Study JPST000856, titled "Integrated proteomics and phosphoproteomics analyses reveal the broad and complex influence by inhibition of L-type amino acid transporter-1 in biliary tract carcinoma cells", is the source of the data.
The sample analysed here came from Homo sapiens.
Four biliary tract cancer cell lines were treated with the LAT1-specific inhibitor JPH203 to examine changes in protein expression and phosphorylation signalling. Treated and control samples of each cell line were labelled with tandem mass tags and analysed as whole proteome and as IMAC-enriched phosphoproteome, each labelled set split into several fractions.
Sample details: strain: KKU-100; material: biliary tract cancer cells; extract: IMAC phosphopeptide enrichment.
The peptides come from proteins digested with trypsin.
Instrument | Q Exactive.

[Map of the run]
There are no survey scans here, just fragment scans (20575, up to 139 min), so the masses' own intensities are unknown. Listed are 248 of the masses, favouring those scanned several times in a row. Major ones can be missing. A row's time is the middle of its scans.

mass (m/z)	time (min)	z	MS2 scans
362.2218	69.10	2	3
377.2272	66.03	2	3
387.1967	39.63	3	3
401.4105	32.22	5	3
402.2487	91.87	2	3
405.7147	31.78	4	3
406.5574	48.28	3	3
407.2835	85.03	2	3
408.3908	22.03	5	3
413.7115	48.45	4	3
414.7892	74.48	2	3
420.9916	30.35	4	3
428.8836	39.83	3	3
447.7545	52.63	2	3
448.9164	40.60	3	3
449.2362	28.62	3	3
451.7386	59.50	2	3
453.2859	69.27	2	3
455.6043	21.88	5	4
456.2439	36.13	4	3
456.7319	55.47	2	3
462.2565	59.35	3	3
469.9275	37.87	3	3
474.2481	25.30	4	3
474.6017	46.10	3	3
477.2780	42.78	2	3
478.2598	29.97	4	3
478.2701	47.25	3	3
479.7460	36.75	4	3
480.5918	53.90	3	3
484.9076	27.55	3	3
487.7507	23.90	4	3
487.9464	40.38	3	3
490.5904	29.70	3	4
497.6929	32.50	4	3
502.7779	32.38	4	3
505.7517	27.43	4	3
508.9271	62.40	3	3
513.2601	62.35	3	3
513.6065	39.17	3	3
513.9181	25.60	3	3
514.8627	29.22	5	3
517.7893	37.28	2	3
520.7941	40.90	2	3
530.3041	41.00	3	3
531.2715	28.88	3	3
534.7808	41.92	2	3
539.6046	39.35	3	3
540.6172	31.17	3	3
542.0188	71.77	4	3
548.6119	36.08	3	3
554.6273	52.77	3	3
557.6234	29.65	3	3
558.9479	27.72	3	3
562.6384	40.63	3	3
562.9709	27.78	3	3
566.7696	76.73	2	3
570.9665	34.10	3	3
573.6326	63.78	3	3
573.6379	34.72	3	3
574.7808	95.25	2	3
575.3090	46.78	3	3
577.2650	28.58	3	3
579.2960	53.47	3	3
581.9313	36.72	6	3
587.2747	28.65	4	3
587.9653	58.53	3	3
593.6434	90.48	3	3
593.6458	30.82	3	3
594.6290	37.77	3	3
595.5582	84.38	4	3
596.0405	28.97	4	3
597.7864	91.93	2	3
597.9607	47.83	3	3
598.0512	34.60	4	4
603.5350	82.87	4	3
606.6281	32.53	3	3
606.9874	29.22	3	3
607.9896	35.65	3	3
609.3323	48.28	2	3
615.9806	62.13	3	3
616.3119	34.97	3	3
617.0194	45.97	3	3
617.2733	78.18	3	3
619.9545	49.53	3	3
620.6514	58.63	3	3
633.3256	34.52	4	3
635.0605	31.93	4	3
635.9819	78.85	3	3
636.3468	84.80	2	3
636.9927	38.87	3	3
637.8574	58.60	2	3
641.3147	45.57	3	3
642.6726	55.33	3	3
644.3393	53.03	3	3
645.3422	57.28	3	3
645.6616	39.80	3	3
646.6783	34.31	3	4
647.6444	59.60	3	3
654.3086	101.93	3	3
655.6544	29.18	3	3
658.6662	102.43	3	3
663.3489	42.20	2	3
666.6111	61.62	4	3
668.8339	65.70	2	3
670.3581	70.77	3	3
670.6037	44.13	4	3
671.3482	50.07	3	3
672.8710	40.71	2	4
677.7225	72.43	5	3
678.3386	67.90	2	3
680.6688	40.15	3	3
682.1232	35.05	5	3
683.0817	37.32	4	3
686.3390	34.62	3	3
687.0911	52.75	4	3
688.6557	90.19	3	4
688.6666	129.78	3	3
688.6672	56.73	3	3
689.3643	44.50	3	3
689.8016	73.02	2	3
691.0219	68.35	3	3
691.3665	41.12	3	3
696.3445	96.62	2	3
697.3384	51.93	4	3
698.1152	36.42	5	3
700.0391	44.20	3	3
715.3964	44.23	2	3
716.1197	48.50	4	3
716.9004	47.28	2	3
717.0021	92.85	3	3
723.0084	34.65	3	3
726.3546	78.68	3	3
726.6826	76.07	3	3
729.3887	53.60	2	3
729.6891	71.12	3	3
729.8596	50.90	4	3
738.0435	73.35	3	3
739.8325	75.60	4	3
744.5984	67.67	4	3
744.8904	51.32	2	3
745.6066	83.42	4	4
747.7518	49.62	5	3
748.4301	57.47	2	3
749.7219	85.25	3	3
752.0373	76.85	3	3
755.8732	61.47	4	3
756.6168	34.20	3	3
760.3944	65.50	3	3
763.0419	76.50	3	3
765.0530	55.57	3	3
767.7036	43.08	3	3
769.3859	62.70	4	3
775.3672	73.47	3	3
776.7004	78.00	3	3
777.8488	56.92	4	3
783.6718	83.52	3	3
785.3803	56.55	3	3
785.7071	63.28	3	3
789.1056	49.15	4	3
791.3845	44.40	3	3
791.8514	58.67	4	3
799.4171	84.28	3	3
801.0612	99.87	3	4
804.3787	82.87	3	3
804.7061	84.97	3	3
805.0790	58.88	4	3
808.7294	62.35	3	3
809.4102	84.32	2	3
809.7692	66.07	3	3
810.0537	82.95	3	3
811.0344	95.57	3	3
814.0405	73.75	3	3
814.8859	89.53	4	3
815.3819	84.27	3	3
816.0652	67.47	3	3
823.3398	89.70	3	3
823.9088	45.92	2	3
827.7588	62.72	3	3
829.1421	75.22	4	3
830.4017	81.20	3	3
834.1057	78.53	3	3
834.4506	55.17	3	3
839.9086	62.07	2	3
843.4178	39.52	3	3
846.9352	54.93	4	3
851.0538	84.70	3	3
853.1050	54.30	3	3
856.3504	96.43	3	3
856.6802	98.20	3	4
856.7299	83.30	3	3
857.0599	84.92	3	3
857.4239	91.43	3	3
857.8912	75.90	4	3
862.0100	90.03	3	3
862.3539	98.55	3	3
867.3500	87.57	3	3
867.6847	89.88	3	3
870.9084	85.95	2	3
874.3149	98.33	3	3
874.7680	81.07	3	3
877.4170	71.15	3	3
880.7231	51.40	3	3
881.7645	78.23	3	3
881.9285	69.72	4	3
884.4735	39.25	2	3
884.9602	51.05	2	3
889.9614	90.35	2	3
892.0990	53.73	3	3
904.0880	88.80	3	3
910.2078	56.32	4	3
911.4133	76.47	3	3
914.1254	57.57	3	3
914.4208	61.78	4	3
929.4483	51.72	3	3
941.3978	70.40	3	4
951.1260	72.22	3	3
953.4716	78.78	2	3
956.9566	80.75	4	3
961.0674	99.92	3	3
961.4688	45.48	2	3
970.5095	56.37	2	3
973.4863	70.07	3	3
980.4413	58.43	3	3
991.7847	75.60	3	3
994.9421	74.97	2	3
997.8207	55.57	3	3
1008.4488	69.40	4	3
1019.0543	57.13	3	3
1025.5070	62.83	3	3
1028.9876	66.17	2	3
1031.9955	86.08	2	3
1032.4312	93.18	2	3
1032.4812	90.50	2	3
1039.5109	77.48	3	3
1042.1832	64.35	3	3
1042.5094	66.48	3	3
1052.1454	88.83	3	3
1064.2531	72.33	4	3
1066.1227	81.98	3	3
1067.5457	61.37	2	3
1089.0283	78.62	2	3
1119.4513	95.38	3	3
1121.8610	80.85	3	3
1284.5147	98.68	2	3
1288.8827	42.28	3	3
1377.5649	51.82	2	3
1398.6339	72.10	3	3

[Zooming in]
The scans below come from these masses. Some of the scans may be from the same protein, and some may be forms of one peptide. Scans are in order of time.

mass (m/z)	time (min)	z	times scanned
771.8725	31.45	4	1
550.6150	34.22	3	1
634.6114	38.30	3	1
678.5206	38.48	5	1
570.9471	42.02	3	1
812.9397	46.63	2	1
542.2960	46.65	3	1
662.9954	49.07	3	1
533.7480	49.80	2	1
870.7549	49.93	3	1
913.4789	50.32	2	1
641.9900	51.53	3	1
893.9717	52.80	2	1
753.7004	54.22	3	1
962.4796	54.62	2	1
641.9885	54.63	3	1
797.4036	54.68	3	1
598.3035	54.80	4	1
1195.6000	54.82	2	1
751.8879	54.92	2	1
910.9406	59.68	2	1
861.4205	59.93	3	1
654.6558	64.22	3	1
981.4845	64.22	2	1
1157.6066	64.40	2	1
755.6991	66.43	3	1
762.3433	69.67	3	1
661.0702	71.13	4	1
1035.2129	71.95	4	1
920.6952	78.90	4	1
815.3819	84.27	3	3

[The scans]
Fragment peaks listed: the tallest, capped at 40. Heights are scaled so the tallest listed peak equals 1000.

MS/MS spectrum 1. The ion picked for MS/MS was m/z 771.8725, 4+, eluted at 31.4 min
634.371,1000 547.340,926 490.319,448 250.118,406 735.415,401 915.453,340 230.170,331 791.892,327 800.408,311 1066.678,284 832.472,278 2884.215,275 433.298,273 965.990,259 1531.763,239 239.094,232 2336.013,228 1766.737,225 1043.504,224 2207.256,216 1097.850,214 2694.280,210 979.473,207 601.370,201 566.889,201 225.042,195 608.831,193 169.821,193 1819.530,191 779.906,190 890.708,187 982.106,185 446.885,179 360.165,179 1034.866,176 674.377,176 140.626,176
Ranking:
1) (+229.16)-RSSNPPARSQSSDTEQQS(+79.97)PTSGGGK(+229.16): strong, 90%
Identified fragments:
y2 +GK(+229.16): 433.298
y3 +G: 490.319
y4 +G: 547.340
y5 +S: 634.371
y6 +T: 735.415
y7 +P: 832.472
b4: 674.377
b13²⁺: 800.408
b15²⁺ +TE: 915.453
b16²⁺ +Q: 979.473
b17²⁺ +Q: 1043.504
b13-NH3²⁺: 791.892
intact tag: 230.170

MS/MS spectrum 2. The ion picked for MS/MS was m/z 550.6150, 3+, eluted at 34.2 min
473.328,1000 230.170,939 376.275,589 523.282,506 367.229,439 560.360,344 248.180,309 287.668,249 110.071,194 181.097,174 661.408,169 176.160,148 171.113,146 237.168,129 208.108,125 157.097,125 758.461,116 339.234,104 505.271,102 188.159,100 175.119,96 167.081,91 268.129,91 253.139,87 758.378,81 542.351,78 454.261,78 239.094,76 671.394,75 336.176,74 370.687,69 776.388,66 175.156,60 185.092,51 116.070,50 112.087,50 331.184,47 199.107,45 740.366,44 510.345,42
Ranking:
1) (+229.16)-HSS(+79.97)PSSPTSPK(+229.16): weak, 55%
2) (+229.16)-HSSPSS(+79.97)PTSPK(+229.16): very weak, 30%
3) (+229.16)-HSSPS(+79.97)SPTSPK(+229.16): very weak, 10%
Localization is not certain.
Identified fragments for the first candidate:
y1 +K(+229.16): 376.275
y2 +P: 473.328
y2²⁺: 237.168
y3 +S: 560.360
y4 +T: 661.408
y5 +P: 758.461
b1 +(+229.16)-H: 367.229
b2 +S: 454.261
y3-H2O: 542.351
b3-H3PO4: 523.282
a1: 339.234
internal PS-CO: 157.097
internal PS-H2O: 167.081
internal PT-CO: 171.113
internal PT-H2O: 181.097
internal PS: 185.092
internal PT: 199.107
H immonium: 110.071
intact tag: 230.170

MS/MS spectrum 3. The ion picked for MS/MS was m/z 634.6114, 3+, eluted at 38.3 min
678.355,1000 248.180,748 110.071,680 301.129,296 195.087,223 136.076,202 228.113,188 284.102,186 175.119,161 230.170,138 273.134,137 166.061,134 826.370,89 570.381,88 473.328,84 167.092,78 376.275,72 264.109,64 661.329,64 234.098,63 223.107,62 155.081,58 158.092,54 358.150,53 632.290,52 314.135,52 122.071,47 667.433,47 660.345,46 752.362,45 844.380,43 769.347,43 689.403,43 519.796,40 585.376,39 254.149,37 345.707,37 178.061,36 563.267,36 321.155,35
Ranking:
1) (+229.16)-YHGHSMS(+79.97)DPGVSYR: very weak, 25%
2) (+229.16)-YHGHS(+79.97)MSDPGVSYR: very weak, 20%
3) (+229.16)-Y(+79.97)HGHSMSDPGVSYR: very weak, 10%
4) something unlisted: weak, 45%
Localization is not certain.
Identified fragments for the first candidate:
y1 +R: 175.119
y6: 678.355
y1-NH3: 158.092
y2-NH3: 321.155
y6-H2O: 660.345
y6-NH3: 661.329
internal PG: 155.081
internal HG-CO: 167.092
internal HG: 195.087
internal PGV: 254.149
H immonium: 110.071
Y immonium: 136.076
intact tag: 230.170

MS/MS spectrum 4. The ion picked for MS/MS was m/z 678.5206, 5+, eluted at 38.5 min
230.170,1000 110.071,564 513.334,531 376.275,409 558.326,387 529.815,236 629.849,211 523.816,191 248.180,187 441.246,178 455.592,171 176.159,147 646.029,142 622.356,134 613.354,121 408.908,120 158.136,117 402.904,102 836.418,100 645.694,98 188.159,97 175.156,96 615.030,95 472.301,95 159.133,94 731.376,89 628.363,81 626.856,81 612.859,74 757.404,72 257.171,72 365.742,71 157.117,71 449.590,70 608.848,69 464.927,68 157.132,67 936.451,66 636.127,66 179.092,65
Ranking:
1) (+229.16)-NIM(+15.99)DT(+79.97)LTFS(+79.97)IYNHGC(+57.02)TGLFERHK(+229.16): very weak, 15%
2) (+229.16)-NIM(+15.99)DT(+79.97)LT(+79.97)FSIYNHGC(+57.02)TGLFERHK(+229.16): very weak, 10%
3) (+229.16)-NIM(+15.99)DT(+79.97)LTFSIY(+79.97)NHGC(+57.02)TGLFERHK(+229.16): very weak, 10%
4) something unlisted: moderate, 65%
Localization is not certain.
Identified fragments for the first candidate:
y1 +K(+229.16): 376.275
y2 +H: 513.334
y2²⁺: 257.171
y6²⁺: 529.815
y7²⁺ +G: 558.326
y8²⁺ +T: 608.848
H immonium: 110.071
intact tag: 230.170

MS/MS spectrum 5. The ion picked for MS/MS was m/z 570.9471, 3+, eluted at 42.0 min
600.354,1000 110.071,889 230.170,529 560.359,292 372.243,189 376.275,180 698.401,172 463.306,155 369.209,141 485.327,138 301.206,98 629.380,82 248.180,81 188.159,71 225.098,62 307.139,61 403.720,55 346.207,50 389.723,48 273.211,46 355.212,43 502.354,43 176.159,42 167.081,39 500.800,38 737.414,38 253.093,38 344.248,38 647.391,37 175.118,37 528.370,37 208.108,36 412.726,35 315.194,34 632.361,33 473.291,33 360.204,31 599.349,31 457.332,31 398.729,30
Ranking:
1) (+229.16)-AALDHSC(+57.02)S(+79.97)PSK(+229.16): weak, 60%
2) (+229.16)-AALDHS(+79.97)C(+57.02)SPSK(+229.16): very weak, 35%
Localization is not certain.
Identified fragments for the first candidate:
y1 +K(+229.16): 376.275
y2 +S: 463.306
y3 +P: 560.359
b1 +(+229.16)-A: 301.206
b2 +A: 372.243
b3 +L: 485.327
b4 +D: 600.354
b5 +H: 737.414
b5²⁺: 369.209
b6²⁺ +S: 412.726
y4-H3PO4: 629.380
y4-H3PO4²⁺: 315.194
b5-H2O²⁺: 360.204
b6-H2O²⁺: 403.720
a1: 273.211
a2: 344.248
a3: 457.332
internal HS: 225.098
internal DH: 253.093
H immonium: 110.071
intact tag: 230.170

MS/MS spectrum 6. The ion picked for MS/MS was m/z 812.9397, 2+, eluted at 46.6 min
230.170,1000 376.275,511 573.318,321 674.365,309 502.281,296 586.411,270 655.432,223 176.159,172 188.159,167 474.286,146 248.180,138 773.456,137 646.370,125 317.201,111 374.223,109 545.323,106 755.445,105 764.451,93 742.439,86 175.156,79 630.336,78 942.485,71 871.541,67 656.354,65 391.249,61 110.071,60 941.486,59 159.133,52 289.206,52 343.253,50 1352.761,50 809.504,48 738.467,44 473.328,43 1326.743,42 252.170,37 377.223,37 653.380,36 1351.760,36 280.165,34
Ranking:
1) (+229.16)-SGQATPTS(+79.97)PIK(+229.16): strong, 95%
Identified fragments:
y1 +K(+229.16): 376.275
y3 +PI: 586.411
b1 +(+229.16)-S: 317.201
b2 +G: 374.223
b3 +Q: 502.281
b4 +A: 573.318
b5 +T: 674.365
y4-H3PO4: 655.432
b5-H2O: 656.354
b8-H3PO4: 941.486
a1: 289.206
a3: 474.286
a4: 545.323
a5: 646.370
intact tag: 230.170

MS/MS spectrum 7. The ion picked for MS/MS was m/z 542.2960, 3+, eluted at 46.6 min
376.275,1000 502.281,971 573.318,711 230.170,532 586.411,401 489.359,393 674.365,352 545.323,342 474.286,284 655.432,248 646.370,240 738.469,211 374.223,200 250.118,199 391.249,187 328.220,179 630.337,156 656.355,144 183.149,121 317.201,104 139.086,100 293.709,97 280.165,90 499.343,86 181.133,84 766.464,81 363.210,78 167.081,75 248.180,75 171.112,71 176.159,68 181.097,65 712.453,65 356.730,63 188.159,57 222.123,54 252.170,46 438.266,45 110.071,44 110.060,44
The same neutral mass as scan 6, at another charge and at about the same time. Recurring here: that scan's b1, b2, b3, b4, b5, y1 and y3.
Ranking:
1) (+229.16)-SGQATPTS(+79.97)PIK(+229.16): very strong, 98%
Identified fragments:
y1 +K(+229.16): 376.275
y2 +I: 489.359
y3 +P: 586.411
y3²⁺: 293.709
b1 +(+229.16)-S: 317.201
b2 +G: 374.223
b3 +Q: 502.281
b4 +A: 573.318
b5 +T: 674.365
y4-H3PO4: 655.432
y4-H3PO4²⁺: 328.220
b5-H2O: 656.355
a3: 474.286
a4: 545.323
a5: 646.370
intact tag: 230.170

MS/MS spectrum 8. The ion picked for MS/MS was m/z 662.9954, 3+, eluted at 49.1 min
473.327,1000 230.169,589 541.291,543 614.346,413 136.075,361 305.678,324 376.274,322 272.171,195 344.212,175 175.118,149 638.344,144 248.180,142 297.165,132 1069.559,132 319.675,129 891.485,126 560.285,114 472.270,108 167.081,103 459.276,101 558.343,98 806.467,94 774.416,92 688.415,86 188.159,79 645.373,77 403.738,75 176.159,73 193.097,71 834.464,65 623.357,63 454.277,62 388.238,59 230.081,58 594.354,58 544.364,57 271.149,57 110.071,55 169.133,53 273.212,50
Ranking:
1) (+229.16)-NQS(+79.97)PPVGYM(+15.99)SQPK(+229.16): very strong, 99%
Identified fragments:
y1 +K(+229.16): 376.274
y2 +P: 473.327
y4 +SQ: 688.415
b1 +(+229.16)-N: 344.212
b2 +Q: 472.270
b3-H3PO4: 541.291
b4-H3PO4: 638.344
b6-H3PO4: 834.464
b7-H3PO4: 891.485
Y immonium: 136.075
intact tag: 230.169

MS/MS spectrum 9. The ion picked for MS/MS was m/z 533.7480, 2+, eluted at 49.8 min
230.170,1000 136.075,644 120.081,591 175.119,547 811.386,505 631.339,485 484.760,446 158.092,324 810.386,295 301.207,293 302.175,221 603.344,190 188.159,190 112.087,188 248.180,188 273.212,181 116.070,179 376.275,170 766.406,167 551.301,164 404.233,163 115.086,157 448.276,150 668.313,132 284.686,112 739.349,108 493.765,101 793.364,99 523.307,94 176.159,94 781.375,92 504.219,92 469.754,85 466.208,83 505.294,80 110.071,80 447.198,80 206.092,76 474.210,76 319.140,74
Ranking:
1) (+229.16)-AFGS(+79.97)GYR: very strong, 98%
Identified fragments:
y1 +R: 175.119
b1 +(+229.16)-A: 301.207
b2 +F: 448.276
b3 +G: 505.294
y1-NH3: 158.092
y6-H3PO4: 668.313
b5-H3PO4: 631.339
a1: 273.212
parent-H3PO4²⁺: 484.760
R-NH3 immonium: 112.087
F immonium: 120.081
Y immonium: 136.075
intact tag: 230.170

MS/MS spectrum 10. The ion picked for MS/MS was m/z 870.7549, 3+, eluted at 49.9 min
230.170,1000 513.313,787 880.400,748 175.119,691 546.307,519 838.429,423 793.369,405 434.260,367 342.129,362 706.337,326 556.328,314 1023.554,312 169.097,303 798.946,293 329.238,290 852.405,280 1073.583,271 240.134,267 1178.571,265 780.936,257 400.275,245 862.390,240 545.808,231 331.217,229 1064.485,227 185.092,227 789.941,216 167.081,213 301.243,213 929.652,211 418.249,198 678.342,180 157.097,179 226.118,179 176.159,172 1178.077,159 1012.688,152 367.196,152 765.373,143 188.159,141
Ranking:
1) (+229.16)-TSQC(+57.02)SSPSLSASPGS(+79.97)PTRPQIR: strong, 90%
Identified fragments:
y1 +R: 175.119
y4 +PQI: 513.313
y7²⁺ +PTR: 434.260
b1 +(+229.16)-T: 331.217
b2 +S: 418.249
b3 +Q: 546.307
b4 +C(+57.02): 706.337
b5 +S: 793.369
b6 +S: 880.400
b8 +PS: 1064.485
y10-H3PO4²⁺: 545.808
y14-NH3²⁺: 765.373
b6-H2O: 862.390
a4: 678.342
a6: 852.405
internal SP-CO: 157.097
internal SP-H2O: 167.081
internal SP: 185.092
internal PQ: 226.118
intact tag: 230.170

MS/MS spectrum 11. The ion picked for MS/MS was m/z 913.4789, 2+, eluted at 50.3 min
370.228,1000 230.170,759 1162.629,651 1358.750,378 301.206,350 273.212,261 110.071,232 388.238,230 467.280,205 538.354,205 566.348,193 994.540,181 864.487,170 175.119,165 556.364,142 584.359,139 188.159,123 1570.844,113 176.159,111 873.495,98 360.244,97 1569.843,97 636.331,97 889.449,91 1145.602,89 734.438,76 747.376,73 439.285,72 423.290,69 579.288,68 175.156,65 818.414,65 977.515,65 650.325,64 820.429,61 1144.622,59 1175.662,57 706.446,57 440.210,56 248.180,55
Ranking:
1) (+229.16)-AS(+79.97)PVPAPSSGLHAAVR: strong, 90%
Identified fragments:
y1 +R: 175.119
y10: 994.540
y12 +PA: 1162.629
y14 +PV: 1358.750
b1 +(+229.16)-A: 301.206
y10-NH3: 977.515
y12-H2O: 1144.622
y12-NH3: 1145.602
b2-H3PO4: 370.228
b3-H3PO4: 467.280
b4-H3PO4: 566.348
b6-H3PO4: 734.438
b11-H3PO4: 1175.662
a1: 273.212
a2: 440.210
parent-H3PO4²⁺: 864.487
internal PSSGLH: 579.288
H immonium: 110.071
intact tag: 230.170

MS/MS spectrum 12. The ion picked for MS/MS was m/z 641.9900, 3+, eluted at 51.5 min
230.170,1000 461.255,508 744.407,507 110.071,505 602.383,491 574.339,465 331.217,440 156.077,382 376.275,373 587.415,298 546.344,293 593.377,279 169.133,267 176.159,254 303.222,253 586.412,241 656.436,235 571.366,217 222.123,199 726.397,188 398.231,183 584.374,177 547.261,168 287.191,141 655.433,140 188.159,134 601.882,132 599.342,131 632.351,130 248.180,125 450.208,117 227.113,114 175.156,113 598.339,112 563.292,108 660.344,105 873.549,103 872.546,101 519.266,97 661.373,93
Ranking:
1) (+229.16)-SSGLST(+79.97)PVPPSAGHLAH: weak, 55%
2) (+229.16)-SSGLSTPVPPS(+79.97)AGHLAH: very weak, 25%
3) something unlisted: very weak, 20%
Localization is not certain.
Identified fragments for the first candidate:
y1 +H: 156.077
y2 +A: 227.113
b3 +(+229.16)-SSG: 461.255
b4 +L: 574.339
b5 +S: 661.373
b6-H3PO4: 744.407
a4: 546.344
internal PSAGH: 450.208
internal PPSAGH: 547.261
internal PSAGHL: 563.292
H immonium: 110.071
intact tag: 230.170

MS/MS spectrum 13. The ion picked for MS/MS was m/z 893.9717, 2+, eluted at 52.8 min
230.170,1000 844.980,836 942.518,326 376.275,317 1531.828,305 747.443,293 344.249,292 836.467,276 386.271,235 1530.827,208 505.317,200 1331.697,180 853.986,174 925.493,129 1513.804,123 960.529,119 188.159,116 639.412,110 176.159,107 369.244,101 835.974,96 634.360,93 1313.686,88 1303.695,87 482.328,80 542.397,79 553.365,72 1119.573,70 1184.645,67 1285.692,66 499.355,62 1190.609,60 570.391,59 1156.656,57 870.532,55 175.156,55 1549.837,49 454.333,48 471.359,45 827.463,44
Ranking:
1) (+229.16)-RLASTS(+79.97)DIEEK(+229.16): weak, 40%
2) (+229.16)-RLAS(+79.97)TSDIEEK(+229.16): weak, 40%
3) (+229.16)-RLAST(+79.97)SDIEEK(+229.16): very weak, 15%
Localization is not certain.
Identified fragments for the first candidate:
y1 +K(+229.16): 376.275
y2 +E: 505.317
y3 +E: 634.360
y4 +I: 747.443
b1 +(+229.16)-R: 386.271
b2 +L: 499.355
b3 +A: 570.391
y8-H3PO4: 1119.573
y9-H3PO4: 1190.609
y10-H3PO4: 1303.695
b2-NH3: 482.328
b3-NH3: 553.365
b4-H2O: 639.412
b7-H3PO4: 942.518
b9-H3PO4: 1184.645
b10-H3PO4: 1313.686
a2: 471.359
a3: 542.397
parent-H3PO4²⁺: 844.980
intact tag: 230.170

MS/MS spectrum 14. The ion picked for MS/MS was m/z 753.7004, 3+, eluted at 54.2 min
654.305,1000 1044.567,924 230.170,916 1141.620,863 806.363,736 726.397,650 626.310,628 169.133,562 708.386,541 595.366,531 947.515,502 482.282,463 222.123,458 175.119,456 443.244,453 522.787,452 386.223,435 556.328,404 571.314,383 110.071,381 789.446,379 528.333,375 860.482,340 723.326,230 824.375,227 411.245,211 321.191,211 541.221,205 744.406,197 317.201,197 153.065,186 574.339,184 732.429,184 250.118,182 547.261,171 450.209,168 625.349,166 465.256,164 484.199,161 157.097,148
Ranking:
1) (+229.16)-SS(+79.97)GLST(+79.97)PVPPSAGHLAHVR: weak, 55%
2) (+229.16)-SS(+79.97)GLS(+79.97)TPVPPSAGHLAHVR: weak, 45%
Localization is not certain.
Identified fragments for the first candidate:
y1 +R: 175.119
y3 +HV: 411.245
y4 +A: 482.282
y5 +L: 595.366
y6 +H: 732.429
y7 +G: 789.446
y8 +A: 860.482
y9 +S: 947.515
y10 +P: 1044.567
y10²⁺: 522.787
y11 +P: 1141.620
y11²⁺: 571.314
b1 +(+229.16)-S: 317.201
b2 +S(+79.97): 484.199
b3 +G: 541.221
b4 +L: 654.305
y4-NH3: 465.256
b2-H3PO4: 386.223
b3-H3PO4: 443.244
b4-H3PO4: 556.328
b5-H2O: 723.326
b6-H3PO4: 824.375
a4: 626.310
internal PSAGH: 450.209
internal PPSAGH: 547.261
H immonium: 110.071
intact tag: 230.170

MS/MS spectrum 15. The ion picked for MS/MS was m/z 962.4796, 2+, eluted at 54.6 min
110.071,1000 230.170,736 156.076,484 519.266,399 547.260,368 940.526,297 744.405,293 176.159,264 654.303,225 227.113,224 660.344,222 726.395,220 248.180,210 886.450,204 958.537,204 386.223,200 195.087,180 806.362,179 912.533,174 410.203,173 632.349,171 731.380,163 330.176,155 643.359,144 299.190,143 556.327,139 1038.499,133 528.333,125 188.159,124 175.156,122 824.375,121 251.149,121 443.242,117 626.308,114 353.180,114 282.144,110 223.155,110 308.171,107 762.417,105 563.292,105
Ranking:
1) (+229.16)-S(+79.97)SGLSTPVPPSAGHLAH: moderate, 80%
2) (+229.16)-SS(+79.97)GLSTPVPPSAGHLAH: very weak, 20%
Localization is not certain.
Identified fragments for the first candidate:
y1 +H: 156.076
y2 +A: 227.113
y9: 886.450
b4: 654.303
b8: 1038.499
b2-H3PO4: 386.223
b3-H3PO4: 443.242
b4-H3PO4: 556.327
b5-H3PO4: 643.359
b6-H3PO4: 744.405
b6-H2O: 824.375
b8-H3PO4: 940.526
a4: 626.308
internal GH: 195.087
internal HL-CO: 223.155
internal HL: 251.149
internal PPS: 282.144
internal GHL: 308.171
internal PPSA: 353.180
internal PPSAG: 410.203
internal PPSAGH: 547.260
internal PSAGHL: 563.292
H immonium: 110.071
intact tag: 230.170

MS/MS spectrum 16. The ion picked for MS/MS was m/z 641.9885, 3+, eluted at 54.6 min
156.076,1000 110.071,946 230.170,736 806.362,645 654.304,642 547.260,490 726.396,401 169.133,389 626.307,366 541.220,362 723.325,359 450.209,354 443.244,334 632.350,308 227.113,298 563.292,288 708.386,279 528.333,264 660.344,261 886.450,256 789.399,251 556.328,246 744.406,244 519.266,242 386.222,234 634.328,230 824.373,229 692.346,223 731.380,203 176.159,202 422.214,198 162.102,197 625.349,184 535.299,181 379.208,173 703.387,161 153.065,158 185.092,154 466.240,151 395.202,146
Ranking:
1) (+229.16)-SS(+79.97)GLSTPVPPSAGHLAH: moderate, 70%
2) (+229.16)-S(+79.97)SGLSTPVPPSAGHLAH: very weak, 25%
Localization is not certain.
Identified fragments for the first candidate:
y1 +H: 156.076
y2 +A: 227.113
y7: 692.346
y8 +P: 789.399
y8²⁺: 395.202
y9 +P: 886.450
b3 +(+229.16)-SS(+79.97)G: 541.220
b4 +L: 654.304
b2-H3PO4: 386.222
b3-H3PO4: 443.244
b4-H3PO4: 556.328
b5-H2O: 723.325
b6-H3PO4: 744.406
b6-H2O: 824.373
a4: 626.307
internal PS: 185.092
internal AGHL: 379.208
internal PSAGH: 450.209
internal PPSAGH: 547.260
internal PSAGHL: 563.292
H immonium: 110.071
intact tag: 230.170

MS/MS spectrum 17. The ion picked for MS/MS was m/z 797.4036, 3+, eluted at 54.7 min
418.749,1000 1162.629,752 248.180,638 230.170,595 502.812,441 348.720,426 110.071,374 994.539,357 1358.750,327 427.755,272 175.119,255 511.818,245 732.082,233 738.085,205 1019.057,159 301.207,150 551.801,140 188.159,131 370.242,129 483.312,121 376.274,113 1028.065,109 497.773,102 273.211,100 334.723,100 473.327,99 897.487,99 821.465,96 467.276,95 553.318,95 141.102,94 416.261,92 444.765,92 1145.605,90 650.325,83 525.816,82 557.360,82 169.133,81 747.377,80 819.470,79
Compared with scan 11, the neutral mass is about 564.25 Da heavier. Recurring here: that scan's b1, y1, y10, y12 and y14.
Ranking:
1) (+229.16)-ALS(+79.97)GRAS(+79.97)PVPAPSSGLHAAVR: very strong, 99%
Identified fragments:
y1 +R: 175.119
y4 +AAV: 416.261
y5 +H: 553.318
y9: 897.487
y10 +P: 994.539
y10²⁺: 497.773
y12 +PA: 1162.629
y14 +PV: 1358.750
b1 +(+229.16)-A: 301.207
y12-NH3: 1145.605
b3-H3PO4: 483.312
b5-H3PO4²⁺: 348.720
a1: 273.211
H immonium: 110.071
intact tag: 230.170

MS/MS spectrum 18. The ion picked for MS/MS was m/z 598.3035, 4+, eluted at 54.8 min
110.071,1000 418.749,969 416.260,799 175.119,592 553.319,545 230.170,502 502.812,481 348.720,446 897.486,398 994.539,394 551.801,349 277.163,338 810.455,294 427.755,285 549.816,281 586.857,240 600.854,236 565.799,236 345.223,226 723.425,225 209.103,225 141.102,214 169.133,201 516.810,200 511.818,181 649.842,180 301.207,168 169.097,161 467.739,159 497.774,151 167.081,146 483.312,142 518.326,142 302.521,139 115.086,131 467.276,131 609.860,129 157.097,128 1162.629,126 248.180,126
The same neutral mass as scan 17, at another charge and at about the same time. The peaks in common include scan 17's b1, y1, y4, y5, y9, y10, y10²⁺ and y12.
Ranking:
1) (+229.16)-ALS(+79.97)GRAS(+79.97)PVPAPSSGLHAAVR: very strong, 99%
Identified fragments:
y1 +R: 175.119
y3 +AV: 345.223
y4 +A: 416.260
y5 +H: 553.319
y5²⁺: 277.163
y7 +GL: 723.425
y8 +S: 810.455
y9 +S: 897.486
y10 +P: 994.539
y10²⁺: 497.774
y12 +PA: 1162.629
b1 +(+229.16)-A: 301.207
b3-H3PO4: 483.312
b5-H3PO4²⁺: 348.720
b7-H3PO4²⁺: 467.739
b9-H3PO4²⁺: 565.799
b11-H3PO4²⁺: 649.842
internal PA-CO: 141.102
internal PA: 169.097
internal HA: 209.103
H immonium: 110.071
intact tag: 230.170

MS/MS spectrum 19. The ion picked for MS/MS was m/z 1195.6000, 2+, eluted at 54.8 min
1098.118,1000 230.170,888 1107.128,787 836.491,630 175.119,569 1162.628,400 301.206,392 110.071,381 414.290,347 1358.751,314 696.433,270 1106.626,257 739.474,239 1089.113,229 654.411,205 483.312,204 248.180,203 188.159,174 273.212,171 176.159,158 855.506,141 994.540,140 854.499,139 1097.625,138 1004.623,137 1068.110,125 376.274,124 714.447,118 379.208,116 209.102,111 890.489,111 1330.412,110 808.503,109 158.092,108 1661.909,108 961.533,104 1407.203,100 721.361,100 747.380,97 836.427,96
Same neutral mass as scan 18, in a different charge state and at about the same time. Shared peaks include that scan's b1, y1, y10 and y12.
Ranking:
1) (+229.16)-ALS(+79.97)GRAS(+79.97)PVPAPSSGLHAAVR: strong, 90%
Identified fragments:
y1 +R: 175.119
y10: 994.540
y12 +PA: 1162.628
y14 +PV: 1358.751
b1 +(+229.16)-A: 301.206
b2 +L: 414.290
y1-NH3: 158.092
b3-H3PO4: 483.312
b5-H3PO4: 696.433
a1: 273.212
internal GLHA: 379.208
H immonium: 110.071
intact tag: 230.170

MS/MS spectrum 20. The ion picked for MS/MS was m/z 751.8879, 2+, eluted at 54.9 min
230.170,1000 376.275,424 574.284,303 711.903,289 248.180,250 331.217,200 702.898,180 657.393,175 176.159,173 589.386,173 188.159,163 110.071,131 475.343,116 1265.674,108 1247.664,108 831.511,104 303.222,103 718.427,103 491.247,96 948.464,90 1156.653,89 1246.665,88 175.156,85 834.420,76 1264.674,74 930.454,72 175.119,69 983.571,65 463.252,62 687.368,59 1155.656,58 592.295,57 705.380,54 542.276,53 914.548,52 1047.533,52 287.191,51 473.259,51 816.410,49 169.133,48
Ranking:
1) (+229.16)-TC(+57.02)T(+79.97)LENVK(+229.16): very strong, 99%
Identified fragments:
y1 +K(+229.16): 376.275
y2 +V: 475.343
y3 +N: 589.386
y4 +E: 718.427
y5 +L: 831.511
b1 +(+229.16)-T: 331.217
b2 +C(+57.02): 491.247
y6-H3PO4: 914.548
b3-H3PO4: 574.284
b4-H3PO4: 687.368
b5-H3PO4: 816.410
b6-H3PO4: 930.454
a1: 303.222
a2: 463.252
parent-H3PO4²⁺: 702.898
intact tag: 230.170

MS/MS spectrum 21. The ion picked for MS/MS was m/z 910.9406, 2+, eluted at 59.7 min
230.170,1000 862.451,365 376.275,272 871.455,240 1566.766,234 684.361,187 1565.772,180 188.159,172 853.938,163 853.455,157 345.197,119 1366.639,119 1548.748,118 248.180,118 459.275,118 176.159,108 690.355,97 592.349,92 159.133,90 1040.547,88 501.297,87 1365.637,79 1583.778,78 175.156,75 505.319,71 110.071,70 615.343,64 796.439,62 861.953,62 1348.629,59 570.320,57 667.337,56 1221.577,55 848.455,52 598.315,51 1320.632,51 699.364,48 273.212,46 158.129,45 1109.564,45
Ranking:
1) (+229.16)-DRNS(+79.97)WGGFSEK(+229.16): very strong, 99%
Identified fragments:
y1 +K(+229.16): 376.275
y2 +E: 505.319
y3 +S: 592.349
y5 +GF: 796.439
y6 +G: 853.455
b1 +(+229.16)-D: 345.197
b2 +R: 501.297
b3 +N: 615.343
b3-NH3: 598.315
b4-H3PO4: 684.361
parent-H3PO4²⁺: 861.953
intact tag: 230.170

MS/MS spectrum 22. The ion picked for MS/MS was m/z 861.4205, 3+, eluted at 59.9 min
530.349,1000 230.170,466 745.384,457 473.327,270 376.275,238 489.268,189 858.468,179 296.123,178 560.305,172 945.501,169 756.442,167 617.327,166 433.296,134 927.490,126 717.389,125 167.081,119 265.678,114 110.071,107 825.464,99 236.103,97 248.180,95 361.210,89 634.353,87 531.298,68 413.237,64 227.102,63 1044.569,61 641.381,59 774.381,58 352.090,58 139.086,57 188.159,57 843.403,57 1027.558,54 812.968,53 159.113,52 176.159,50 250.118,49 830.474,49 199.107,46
Ranking:
1) (+229.16)-MQAGQISVQSSEPSS(+79.97)PEPGK(+229.16): moderate, 65%
2) (+229.16)-MQAGQISVQSS(+79.97)EPSSPEPGK(+229.16): very weak, 15%
3) (+229.16)-MQAGQISVQS(+79.97)SEPSSPEPGK(+229.16): very weak, 15%
Localization is not certain.
Identified fragments for the first candidate:
y1 +K(+229.16): 376.275
y2 +G: 433.296
y3 +P: 530.349
y3²⁺: 265.678
y5 +PE: 756.442
b1 +(+229.16)-M: 361.210
b2 +Q: 489.268
b3 +A: 560.305
b4 +G: 617.327
b5 +Q: 745.384
b6 +I: 858.468
b7 +S: 945.501
b8 +V: 1044.569
y4-H2O: 641.381
y6-H3PO4: 825.464
y6-H3PO4²⁺: 413.237
b7-H2O: 927.490
a5: 717.389
a6: 830.474
internal EP-CO: 199.107
internal EP: 227.102
internal PSS(+79.97): 352.090
intact tag: 230.170

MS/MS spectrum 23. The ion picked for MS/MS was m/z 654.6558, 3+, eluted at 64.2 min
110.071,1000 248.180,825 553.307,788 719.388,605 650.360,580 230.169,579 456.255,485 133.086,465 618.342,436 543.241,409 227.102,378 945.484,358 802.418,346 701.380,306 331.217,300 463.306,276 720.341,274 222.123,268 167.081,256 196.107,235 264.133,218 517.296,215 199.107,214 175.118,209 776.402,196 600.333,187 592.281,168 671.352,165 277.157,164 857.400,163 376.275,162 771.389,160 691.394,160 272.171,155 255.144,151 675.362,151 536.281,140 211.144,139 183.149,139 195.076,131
Ranking:
1) (+229.16)-TWTTPEVTS(+79.97)PPPSPR: strong, 85%
2) (+229.16)-TWTTPEVT(+79.97)SPPPSPR: very weak, 15%
Localization is not certain.
Identified fragments for the first candidate:
y1 +R: 175.118
y2 +P: 272.171
y4 +PS: 456.255
y5 +P: 553.307
y5²⁺: 277.157
y6 +P: 650.360
b1 +(+229.16)-T: 331.217
b2 +W: 517.296
b3 +T: 618.342
b4 +T: 719.388
b6 +PE: 945.484
y2-NH3: 255.144
y5-NH3: 536.281
b3-H2O: 600.333
b4-H2O: 701.380
a4: 691.394
internal TP: 199.107
internal PE: 227.102
intact tag: 230.169

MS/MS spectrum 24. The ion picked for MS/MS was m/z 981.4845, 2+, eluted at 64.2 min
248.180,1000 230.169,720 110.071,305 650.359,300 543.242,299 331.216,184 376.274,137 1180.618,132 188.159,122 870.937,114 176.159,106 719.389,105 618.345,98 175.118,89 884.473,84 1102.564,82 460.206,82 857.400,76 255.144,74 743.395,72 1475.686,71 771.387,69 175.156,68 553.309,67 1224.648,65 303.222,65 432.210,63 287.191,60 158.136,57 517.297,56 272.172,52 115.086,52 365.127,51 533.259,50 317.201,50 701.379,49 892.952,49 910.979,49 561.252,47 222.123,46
The same neutral mass as scan 23, at another charge and at about the same time. Shared peaks include scan 23's b1, b2, b3, b4, y1, y2, y5 and y6.
Ranking:
1) (+229.16)-TWTTPEVTS(+79.97)PPPSPR: moderate, 80%
2) (+229.16)-TWTTPEVT(+79.97)SPPPSPR: very weak, 10%
3) (+229.16)-TWTT(+79.97)PEVTSPPPSPR: very weak, 5%
Localization is not certain.
Identified fragments for the first candidate:
y1 +R: 175.118
y2 +P: 272.172
y5 +PPS: 553.309
y6 +P: 650.359
b1 +(+229.16)-T: 331.216
b2 +W: 517.297
b3 +T: 618.345
b4 +T: 719.389
y2-NH3: 255.144
b4-H2O: 701.379
a1: 303.222
intact tag: 230.169

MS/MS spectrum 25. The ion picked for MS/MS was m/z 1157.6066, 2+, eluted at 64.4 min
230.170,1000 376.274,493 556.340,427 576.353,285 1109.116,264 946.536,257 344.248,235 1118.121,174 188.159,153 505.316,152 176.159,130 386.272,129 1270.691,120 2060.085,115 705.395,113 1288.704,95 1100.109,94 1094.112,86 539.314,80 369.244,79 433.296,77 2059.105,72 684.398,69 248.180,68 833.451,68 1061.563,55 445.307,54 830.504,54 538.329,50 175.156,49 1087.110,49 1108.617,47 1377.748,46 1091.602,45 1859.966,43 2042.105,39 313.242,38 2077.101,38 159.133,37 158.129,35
Ranking:
1) (+229.16)-RST(+79.97)QGVTLTDLQEAEK(+229.16): very weak, 30%
2) (+229.16)-RSTQGVT(+79.97)LTDLQEAEK(+229.16): very weak, 25%
3) (+229.16)-RSTQGVTLT(+79.97)DLQEAEK(+229.16): very weak, 25%
4) (+229.16)-RS(+79.97)TQGVTLTDLQEAEK(+229.16): very weak, 15%
Localization is not certain.
Identified fragments for the first candidate:
y1 +K(+229.16): 376.274
y2 +E: 505.316
y3 +A: 576.353
y4 +E: 705.395
y5 +Q: 833.451
y6 +L: 946.536
y7 +D: 1061.563
b1 +(+229.16)-R: 386.272
b3-H3PO4: 556.340
b4-H3PO4: 684.398
b10-H3PO4: 1270.691
a2: 445.307
parent-H3PO4²⁺: 1108.617
intact tag: 230.170

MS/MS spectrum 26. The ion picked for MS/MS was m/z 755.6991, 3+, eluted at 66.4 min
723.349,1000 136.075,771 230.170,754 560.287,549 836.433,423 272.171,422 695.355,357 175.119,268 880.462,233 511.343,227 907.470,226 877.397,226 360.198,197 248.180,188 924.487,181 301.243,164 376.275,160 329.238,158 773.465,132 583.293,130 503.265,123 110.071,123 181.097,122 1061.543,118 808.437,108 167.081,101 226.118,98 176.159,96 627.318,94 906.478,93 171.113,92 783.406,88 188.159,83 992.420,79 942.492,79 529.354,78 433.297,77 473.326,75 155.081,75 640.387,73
Ranking: unidentified

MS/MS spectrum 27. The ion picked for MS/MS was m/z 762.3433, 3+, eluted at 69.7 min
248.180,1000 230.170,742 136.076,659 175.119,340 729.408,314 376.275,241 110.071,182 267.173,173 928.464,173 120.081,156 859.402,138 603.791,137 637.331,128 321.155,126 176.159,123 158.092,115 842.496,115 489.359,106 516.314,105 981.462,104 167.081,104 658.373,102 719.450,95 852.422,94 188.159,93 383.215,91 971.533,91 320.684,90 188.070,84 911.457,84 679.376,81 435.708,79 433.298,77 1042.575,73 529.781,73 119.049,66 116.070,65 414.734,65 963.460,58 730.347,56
Ranking:
1) (+229.16)-FRYS(+79.97)YYDESQGEIYR: strong, 85%
2) something unlisted: very weak, 15%
Identified fragments:
y1 +R: 175.119
y5: 637.331
y7 +SQ: 852.422
y8 +E: 981.462
b2²⁺ +(+229.16)-FR: 267.173
y1-NH3: 158.092
y2-NH3: 321.155
y8-H2O: 963.460
b2-NH3: 516.314
b3-NH3: 679.376
b4-H3PO4²⁺: 383.215
b7-H3PO4²⁺: 603.791
F immonium: 120.081
Y immonium: 136.076
intact tag: 230.170

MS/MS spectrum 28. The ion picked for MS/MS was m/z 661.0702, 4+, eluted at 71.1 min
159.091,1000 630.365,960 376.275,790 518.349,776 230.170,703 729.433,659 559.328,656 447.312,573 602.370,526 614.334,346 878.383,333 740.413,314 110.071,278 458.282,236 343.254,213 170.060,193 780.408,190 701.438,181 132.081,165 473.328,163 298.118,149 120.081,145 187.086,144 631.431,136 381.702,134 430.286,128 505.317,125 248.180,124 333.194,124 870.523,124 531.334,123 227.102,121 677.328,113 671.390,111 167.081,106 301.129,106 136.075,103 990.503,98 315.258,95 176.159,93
Ranking:
1) (+229.16)-LSEAVWQPEEHYSSS(+79.97)PEK(+229.16): moderate, 75%
2) (+229.16)-LSEAVWQPEEHYS(+79.97)SSPEK(+229.16): very weak, 10%
3) (+229.16)-LSEAVWQPEEHYSS(+79.97)SPEK(+229.16): very weak, 10%
4) (+229.16)-LSEAVWQPEEHY(+79.97)SSSPEK(+229.16): very weak, 5%
Localization is not certain.
Identified fragments for the first candidate:
y1 +K(+229.16): 376.275
y2 +E: 505.317
y3 +P: 602.370
b1 +(+229.16)-L: 343.254
b2 +S: 430.286
b3 +E: 559.328
b4 +A: 630.365
b5 +V: 729.433
y4-H3PO4: 671.390
a1: 315.258
a3: 531.334
a5: 701.438
internal PE: 227.102
internal HY: 301.129
H immonium: 110.071
Y immonium: 136.075
W immonium: 159.091
intact tag: 230.170

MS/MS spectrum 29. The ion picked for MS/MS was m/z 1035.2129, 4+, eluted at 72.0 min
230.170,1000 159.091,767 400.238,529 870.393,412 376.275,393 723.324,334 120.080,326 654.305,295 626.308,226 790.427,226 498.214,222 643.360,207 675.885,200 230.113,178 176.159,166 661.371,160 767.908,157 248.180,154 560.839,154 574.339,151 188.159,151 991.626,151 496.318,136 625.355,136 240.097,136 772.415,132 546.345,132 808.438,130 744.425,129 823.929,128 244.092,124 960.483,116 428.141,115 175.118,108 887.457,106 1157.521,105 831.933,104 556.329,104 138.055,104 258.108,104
Ranking:
1) (+229.16)-S(+79.97)TGVSFWTQDSDENEQEQQS(+79.97)DTEEGSNK(+229.16)K(+229.16): weak, 50%
2) (+229.16)-ST(+79.97)GVSFWTQDSDENEQEQQS(+79.97)DTEEGSNK(+229.16)K(+229.16): very weak, 25%
3) something unlisted: very weak, 25%
Localization is not certain.
Identified fragments for the first candidate:
y1 +K(+229.16): 376.275
y5: 991.626
y5²⁺: 496.318
y6²⁺ +E: 560.839
y7²⁺ +E: 625.355
y8²⁺ +T: 675.885
b2 +(+229.16)-S(+79.97)T: 498.214
b4 +GV: 654.305
y10-H3PO4²⁺: 767.908
y11-H3PO4²⁺: 831.933
y13-H3PO4²⁺: 960.483
b2-H3PO4: 400.238
b4-H3PO4: 556.329
b5-H3PO4: 643.360
b5-H2O: 723.324
b6-H3PO4: 790.427
b6-H2O: 870.393
b8-H2O: 1157.521
a4: 626.308
internal TQ: 230.113
internal EQ-H2O: 240.097
internal QD: 244.092
internal EQ: 258.108
F immonium: 120.080
W immonium: 159.091
intact tag: 230.170

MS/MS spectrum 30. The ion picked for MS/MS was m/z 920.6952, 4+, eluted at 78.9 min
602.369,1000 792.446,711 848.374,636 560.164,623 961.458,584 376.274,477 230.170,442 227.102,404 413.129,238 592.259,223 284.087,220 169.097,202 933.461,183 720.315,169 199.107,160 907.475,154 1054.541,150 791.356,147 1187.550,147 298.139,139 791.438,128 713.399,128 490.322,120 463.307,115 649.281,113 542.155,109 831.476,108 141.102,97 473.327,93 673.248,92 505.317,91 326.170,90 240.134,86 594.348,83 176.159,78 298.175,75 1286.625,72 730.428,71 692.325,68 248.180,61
Ranking:
1) (+229.16)-SC(+57.02)DGAAGLPEVPAESSSS(+79.97)PPGSEVASLTQPEK(+229.16): very weak, 35%
2) (+229.16)-SC(+57.02)DGAAGLPEVPAESSSSPPGSEVAS(+79.97)LTQPEK(+229.16): very weak, 25%
3) (+229.16)-SC(+57.02)DGAAGLPEVPAES(+79.97)SSSPPGSEVASLTQPEK(+229.16): very weak, 10%
4) (+229.16)-SC(+57.02)DGAAGLPEVPAESSS(+79.97)SPPGSEVASLTQPEK(+229.16): very weak, 10%
5) something unlisted: very weak, 20%
Localization is not certain.
Identified fragments for the first candidate:
y1 +K(+229.16): 376.274
y2 +E: 505.317
y3 +P: 602.369
y4 +Q: 730.428
y5 +T: 831.476
b3 +(+229.16)-SC(+57.02)D: 592.259
b4 +G: 649.281
b5 +A: 720.315
b6 +A: 791.356
b7 +G: 848.374
b8 +L: 961.458
b10 +PE: 1187.550
b11 +V: 1286.625
y4-NH3: 713.399
a5: 692.325
a8: 933.461
internal PA-CO: 141.102
internal PA: 169.097
internal PE-CO: 199.107
internal PE: 227.102
internal PAE: 298.139
internal PEV: 326.170
intact tag: 230.170

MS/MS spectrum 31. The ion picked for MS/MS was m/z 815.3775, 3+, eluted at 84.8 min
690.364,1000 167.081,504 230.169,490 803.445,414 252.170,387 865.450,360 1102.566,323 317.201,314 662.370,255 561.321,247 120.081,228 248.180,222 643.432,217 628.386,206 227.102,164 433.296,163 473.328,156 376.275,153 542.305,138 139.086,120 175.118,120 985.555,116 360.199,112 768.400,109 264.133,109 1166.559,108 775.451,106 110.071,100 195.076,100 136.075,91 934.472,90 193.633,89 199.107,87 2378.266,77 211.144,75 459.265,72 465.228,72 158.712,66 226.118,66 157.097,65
Ranking:
1) (+229.16)-SPFEIIS(+79.97)PPAS(+79.97)PPEM(+15.99)VGQR: very strong, 99%
Identified fragments:
y1 +R: 175.118
y3 +GQ: 360.199
y4 +V: 459.265
y8²⁺: 465.228
b1 +(+229.16)-S: 317.201
b3 +PF: 561.321
b4 +E: 690.364
b5 +I: 803.445
y5-CH4SO: 542.305
y7-CH4SO: 768.400
y8-CH4SO: 865.450
y11-H3PO4: 1166.559
b7-H3PO4: 985.555
a4: 662.370
a5: 775.451
F immonium: 120.081
intact tag: 230.169

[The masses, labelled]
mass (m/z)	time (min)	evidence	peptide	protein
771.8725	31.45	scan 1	(+229.16)-RSSNPPARSQSSDTEQQS(+79.97)PTSGGGK(+229.16)	EIF4B
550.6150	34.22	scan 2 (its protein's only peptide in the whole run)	(+229.16)-HSS(+79.97)PSSPTSPK(+229.16) (site uncertain)	CDK14 (rests on one peptide)
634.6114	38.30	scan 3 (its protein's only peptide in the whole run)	(+229.16)-YHGHSMS(+79.97)DPGVSYR (only a guess)	PDHA1 (or a close relative), if the peptide is right (rests on one peptide)
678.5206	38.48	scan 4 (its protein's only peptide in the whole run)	(+229.16)-NIM(+15.99)DT(+79.97)LTFS(+79.97)IYNHGC(+57.02)TGLFERHK(+229.16) (only a guess)	DNAH10, if the peptide is right (rests on one peptide)
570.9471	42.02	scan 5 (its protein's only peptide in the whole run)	(+229.16)-AALDHSC(+57.02)S(+79.97)PSK(+229.16) (site uncertain)	KIF24 (rests on one peptide)
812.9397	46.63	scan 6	(+229.16)-SGQATPTS(+79.97)PIK(+229.16)	PPP1R12A
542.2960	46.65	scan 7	(+229.16)-SGQATPTS(+79.97)PIK(+229.16)	PPP1R12A
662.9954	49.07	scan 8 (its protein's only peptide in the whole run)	(+229.16)-NQS(+79.97)PPVGYM(+15.99)SQPK(+229.16)	CCSER2 (rests on one peptide)
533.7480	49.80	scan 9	(+229.16)-AFGS(+79.97)GYR	EIF4B
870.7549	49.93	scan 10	(+229.16)-TSQC(+57.02)SSPSLSASPGS(+79.97)PTRPQIR	ZEB1
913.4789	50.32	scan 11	(+229.16)-AS(+79.97)PVPAPSSGLHAAVR	NHSL3
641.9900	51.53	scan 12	(+229.16)-SSGLST(+79.97)PVPPSAGHLAH (site uncertain)	KANK2
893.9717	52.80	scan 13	(+229.16)-RLASTS(+79.97)DIEEK(+229.16) (site uncertain)	PPP1R12A
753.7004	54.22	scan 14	(+229.16)-SS(+79.97)GLST(+79.97)PVPPSAGHLAHVR (site uncertain)	KANK2
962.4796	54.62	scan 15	(+229.16)-S(+79.97)SGLSTPVPPSAGHLAH (site uncertain)	KANK2
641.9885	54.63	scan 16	(+229.16)-SS(+79.97)GLSTPVPPSAGHLAH (site uncertain)	KANK2
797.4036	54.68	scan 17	(+229.16)-ALS(+79.97)GRAS(+79.97)PVPAPSSGLHAAVR	NHSL3
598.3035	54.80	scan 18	(+229.16)-ALS(+79.97)GRAS(+79.97)PVPAPSSGLHAAVR	NHSL3
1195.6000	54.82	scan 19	(+229.16)-ALS(+79.97)GRAS(+79.97)PVPAPSSGLHAAVR	NHSL3
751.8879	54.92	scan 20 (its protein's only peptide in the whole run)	(+229.16)-TC(+57.02)T(+79.97)LENVK(+229.16)	GFPT2 (rests on one peptide)
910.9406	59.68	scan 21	(+229.16)-DRNS(+79.97)WGGFSEK(+229.16)	ATL1
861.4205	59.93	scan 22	(+229.16)-MQAGQISVQSSEPSS(+79.97)PEPGK(+229.16) (site uncertain)	ZEB1
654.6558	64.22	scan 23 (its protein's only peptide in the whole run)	(+229.16)-TWTTPEVTS(+79.97)PPPSPR (site uncertain)	RABEPK (rests on one peptide)
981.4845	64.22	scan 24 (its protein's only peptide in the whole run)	(+229.16)-TWTTPEVTS(+79.97)PPPSPR (site uncertain)	RABEPK (rests on one peptide)
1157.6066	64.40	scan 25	(+229.16)-RST(+79.97)QGVTLTDLQEAEK(+229.16) (site uncertain)	PPP1R12A
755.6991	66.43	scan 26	not assigned	-
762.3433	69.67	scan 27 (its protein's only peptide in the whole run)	(+229.16)-FRYS(+79.97)YYDESQGEIYR	MEMO1 (rests on one peptide)
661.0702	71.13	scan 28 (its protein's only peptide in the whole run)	(+229.16)-LSEAVWQPEEHYSSS(+79.97)PEK(+229.16) (site uncertain)	DMXL1 (rests on one peptide)
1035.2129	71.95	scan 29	(+229.16)-S(+79.97)TGVSFWTQDSDENEQEQQS(+79.97)DTEEGSNK(+229.16)K(+229.16) (only a guess)	PPP1R12A, if the peptide is right
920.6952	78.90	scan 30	(+229.16)-SC(+57.02)DGAAGLPEVPAESSSS(+79.97)PPGSEVASLTQPEK(+229.16) (only a guess)	KANK2, if the peptide is right
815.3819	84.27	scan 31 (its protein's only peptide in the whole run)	(+229.16)-SPFEIIS(+79.97)PPAS(+79.97)PPEM(+15.99)VGQR	MAP1A (rests on one peptide)

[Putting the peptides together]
- Scans 1 and 9: 2 peptides of Eukaryotic translation initiation factor 4B (EIF4B, P23588). These scans cover residues 280-286 and 487-511 of its 611 residues.
- Scans 6, 7, 13 and 25: 3 peptides of Protein phosphatase 1 regulatory subunit 12A (PPP1R12A, O14974). These scans cover residues 402-412, 504-514 and 694-709 of its 1030 residues. Scan 29 may belong here too.
- Scans 10 and 22: 2 peptides of Zinc finger E-box-binding homeobox 1 (ZEB1, P37275). These scans cover residues 308-329 and 632-651 of its 1124 residues.
- Scans 11, 17, 18 and 19: 2 peptides of NHS-like protein 3 (NHSL3, Q9P206). These scans cover residues 856-876 of its 1035 residues.
- Scans 12, 14, 15 and 16: 2 peptides of KN motif and ankyrin repeat domain-containing protein 2 (KANK2, Q63ZY3). These scans cover residues 171-189 of its 851 residues. Scan 30 may belong here too.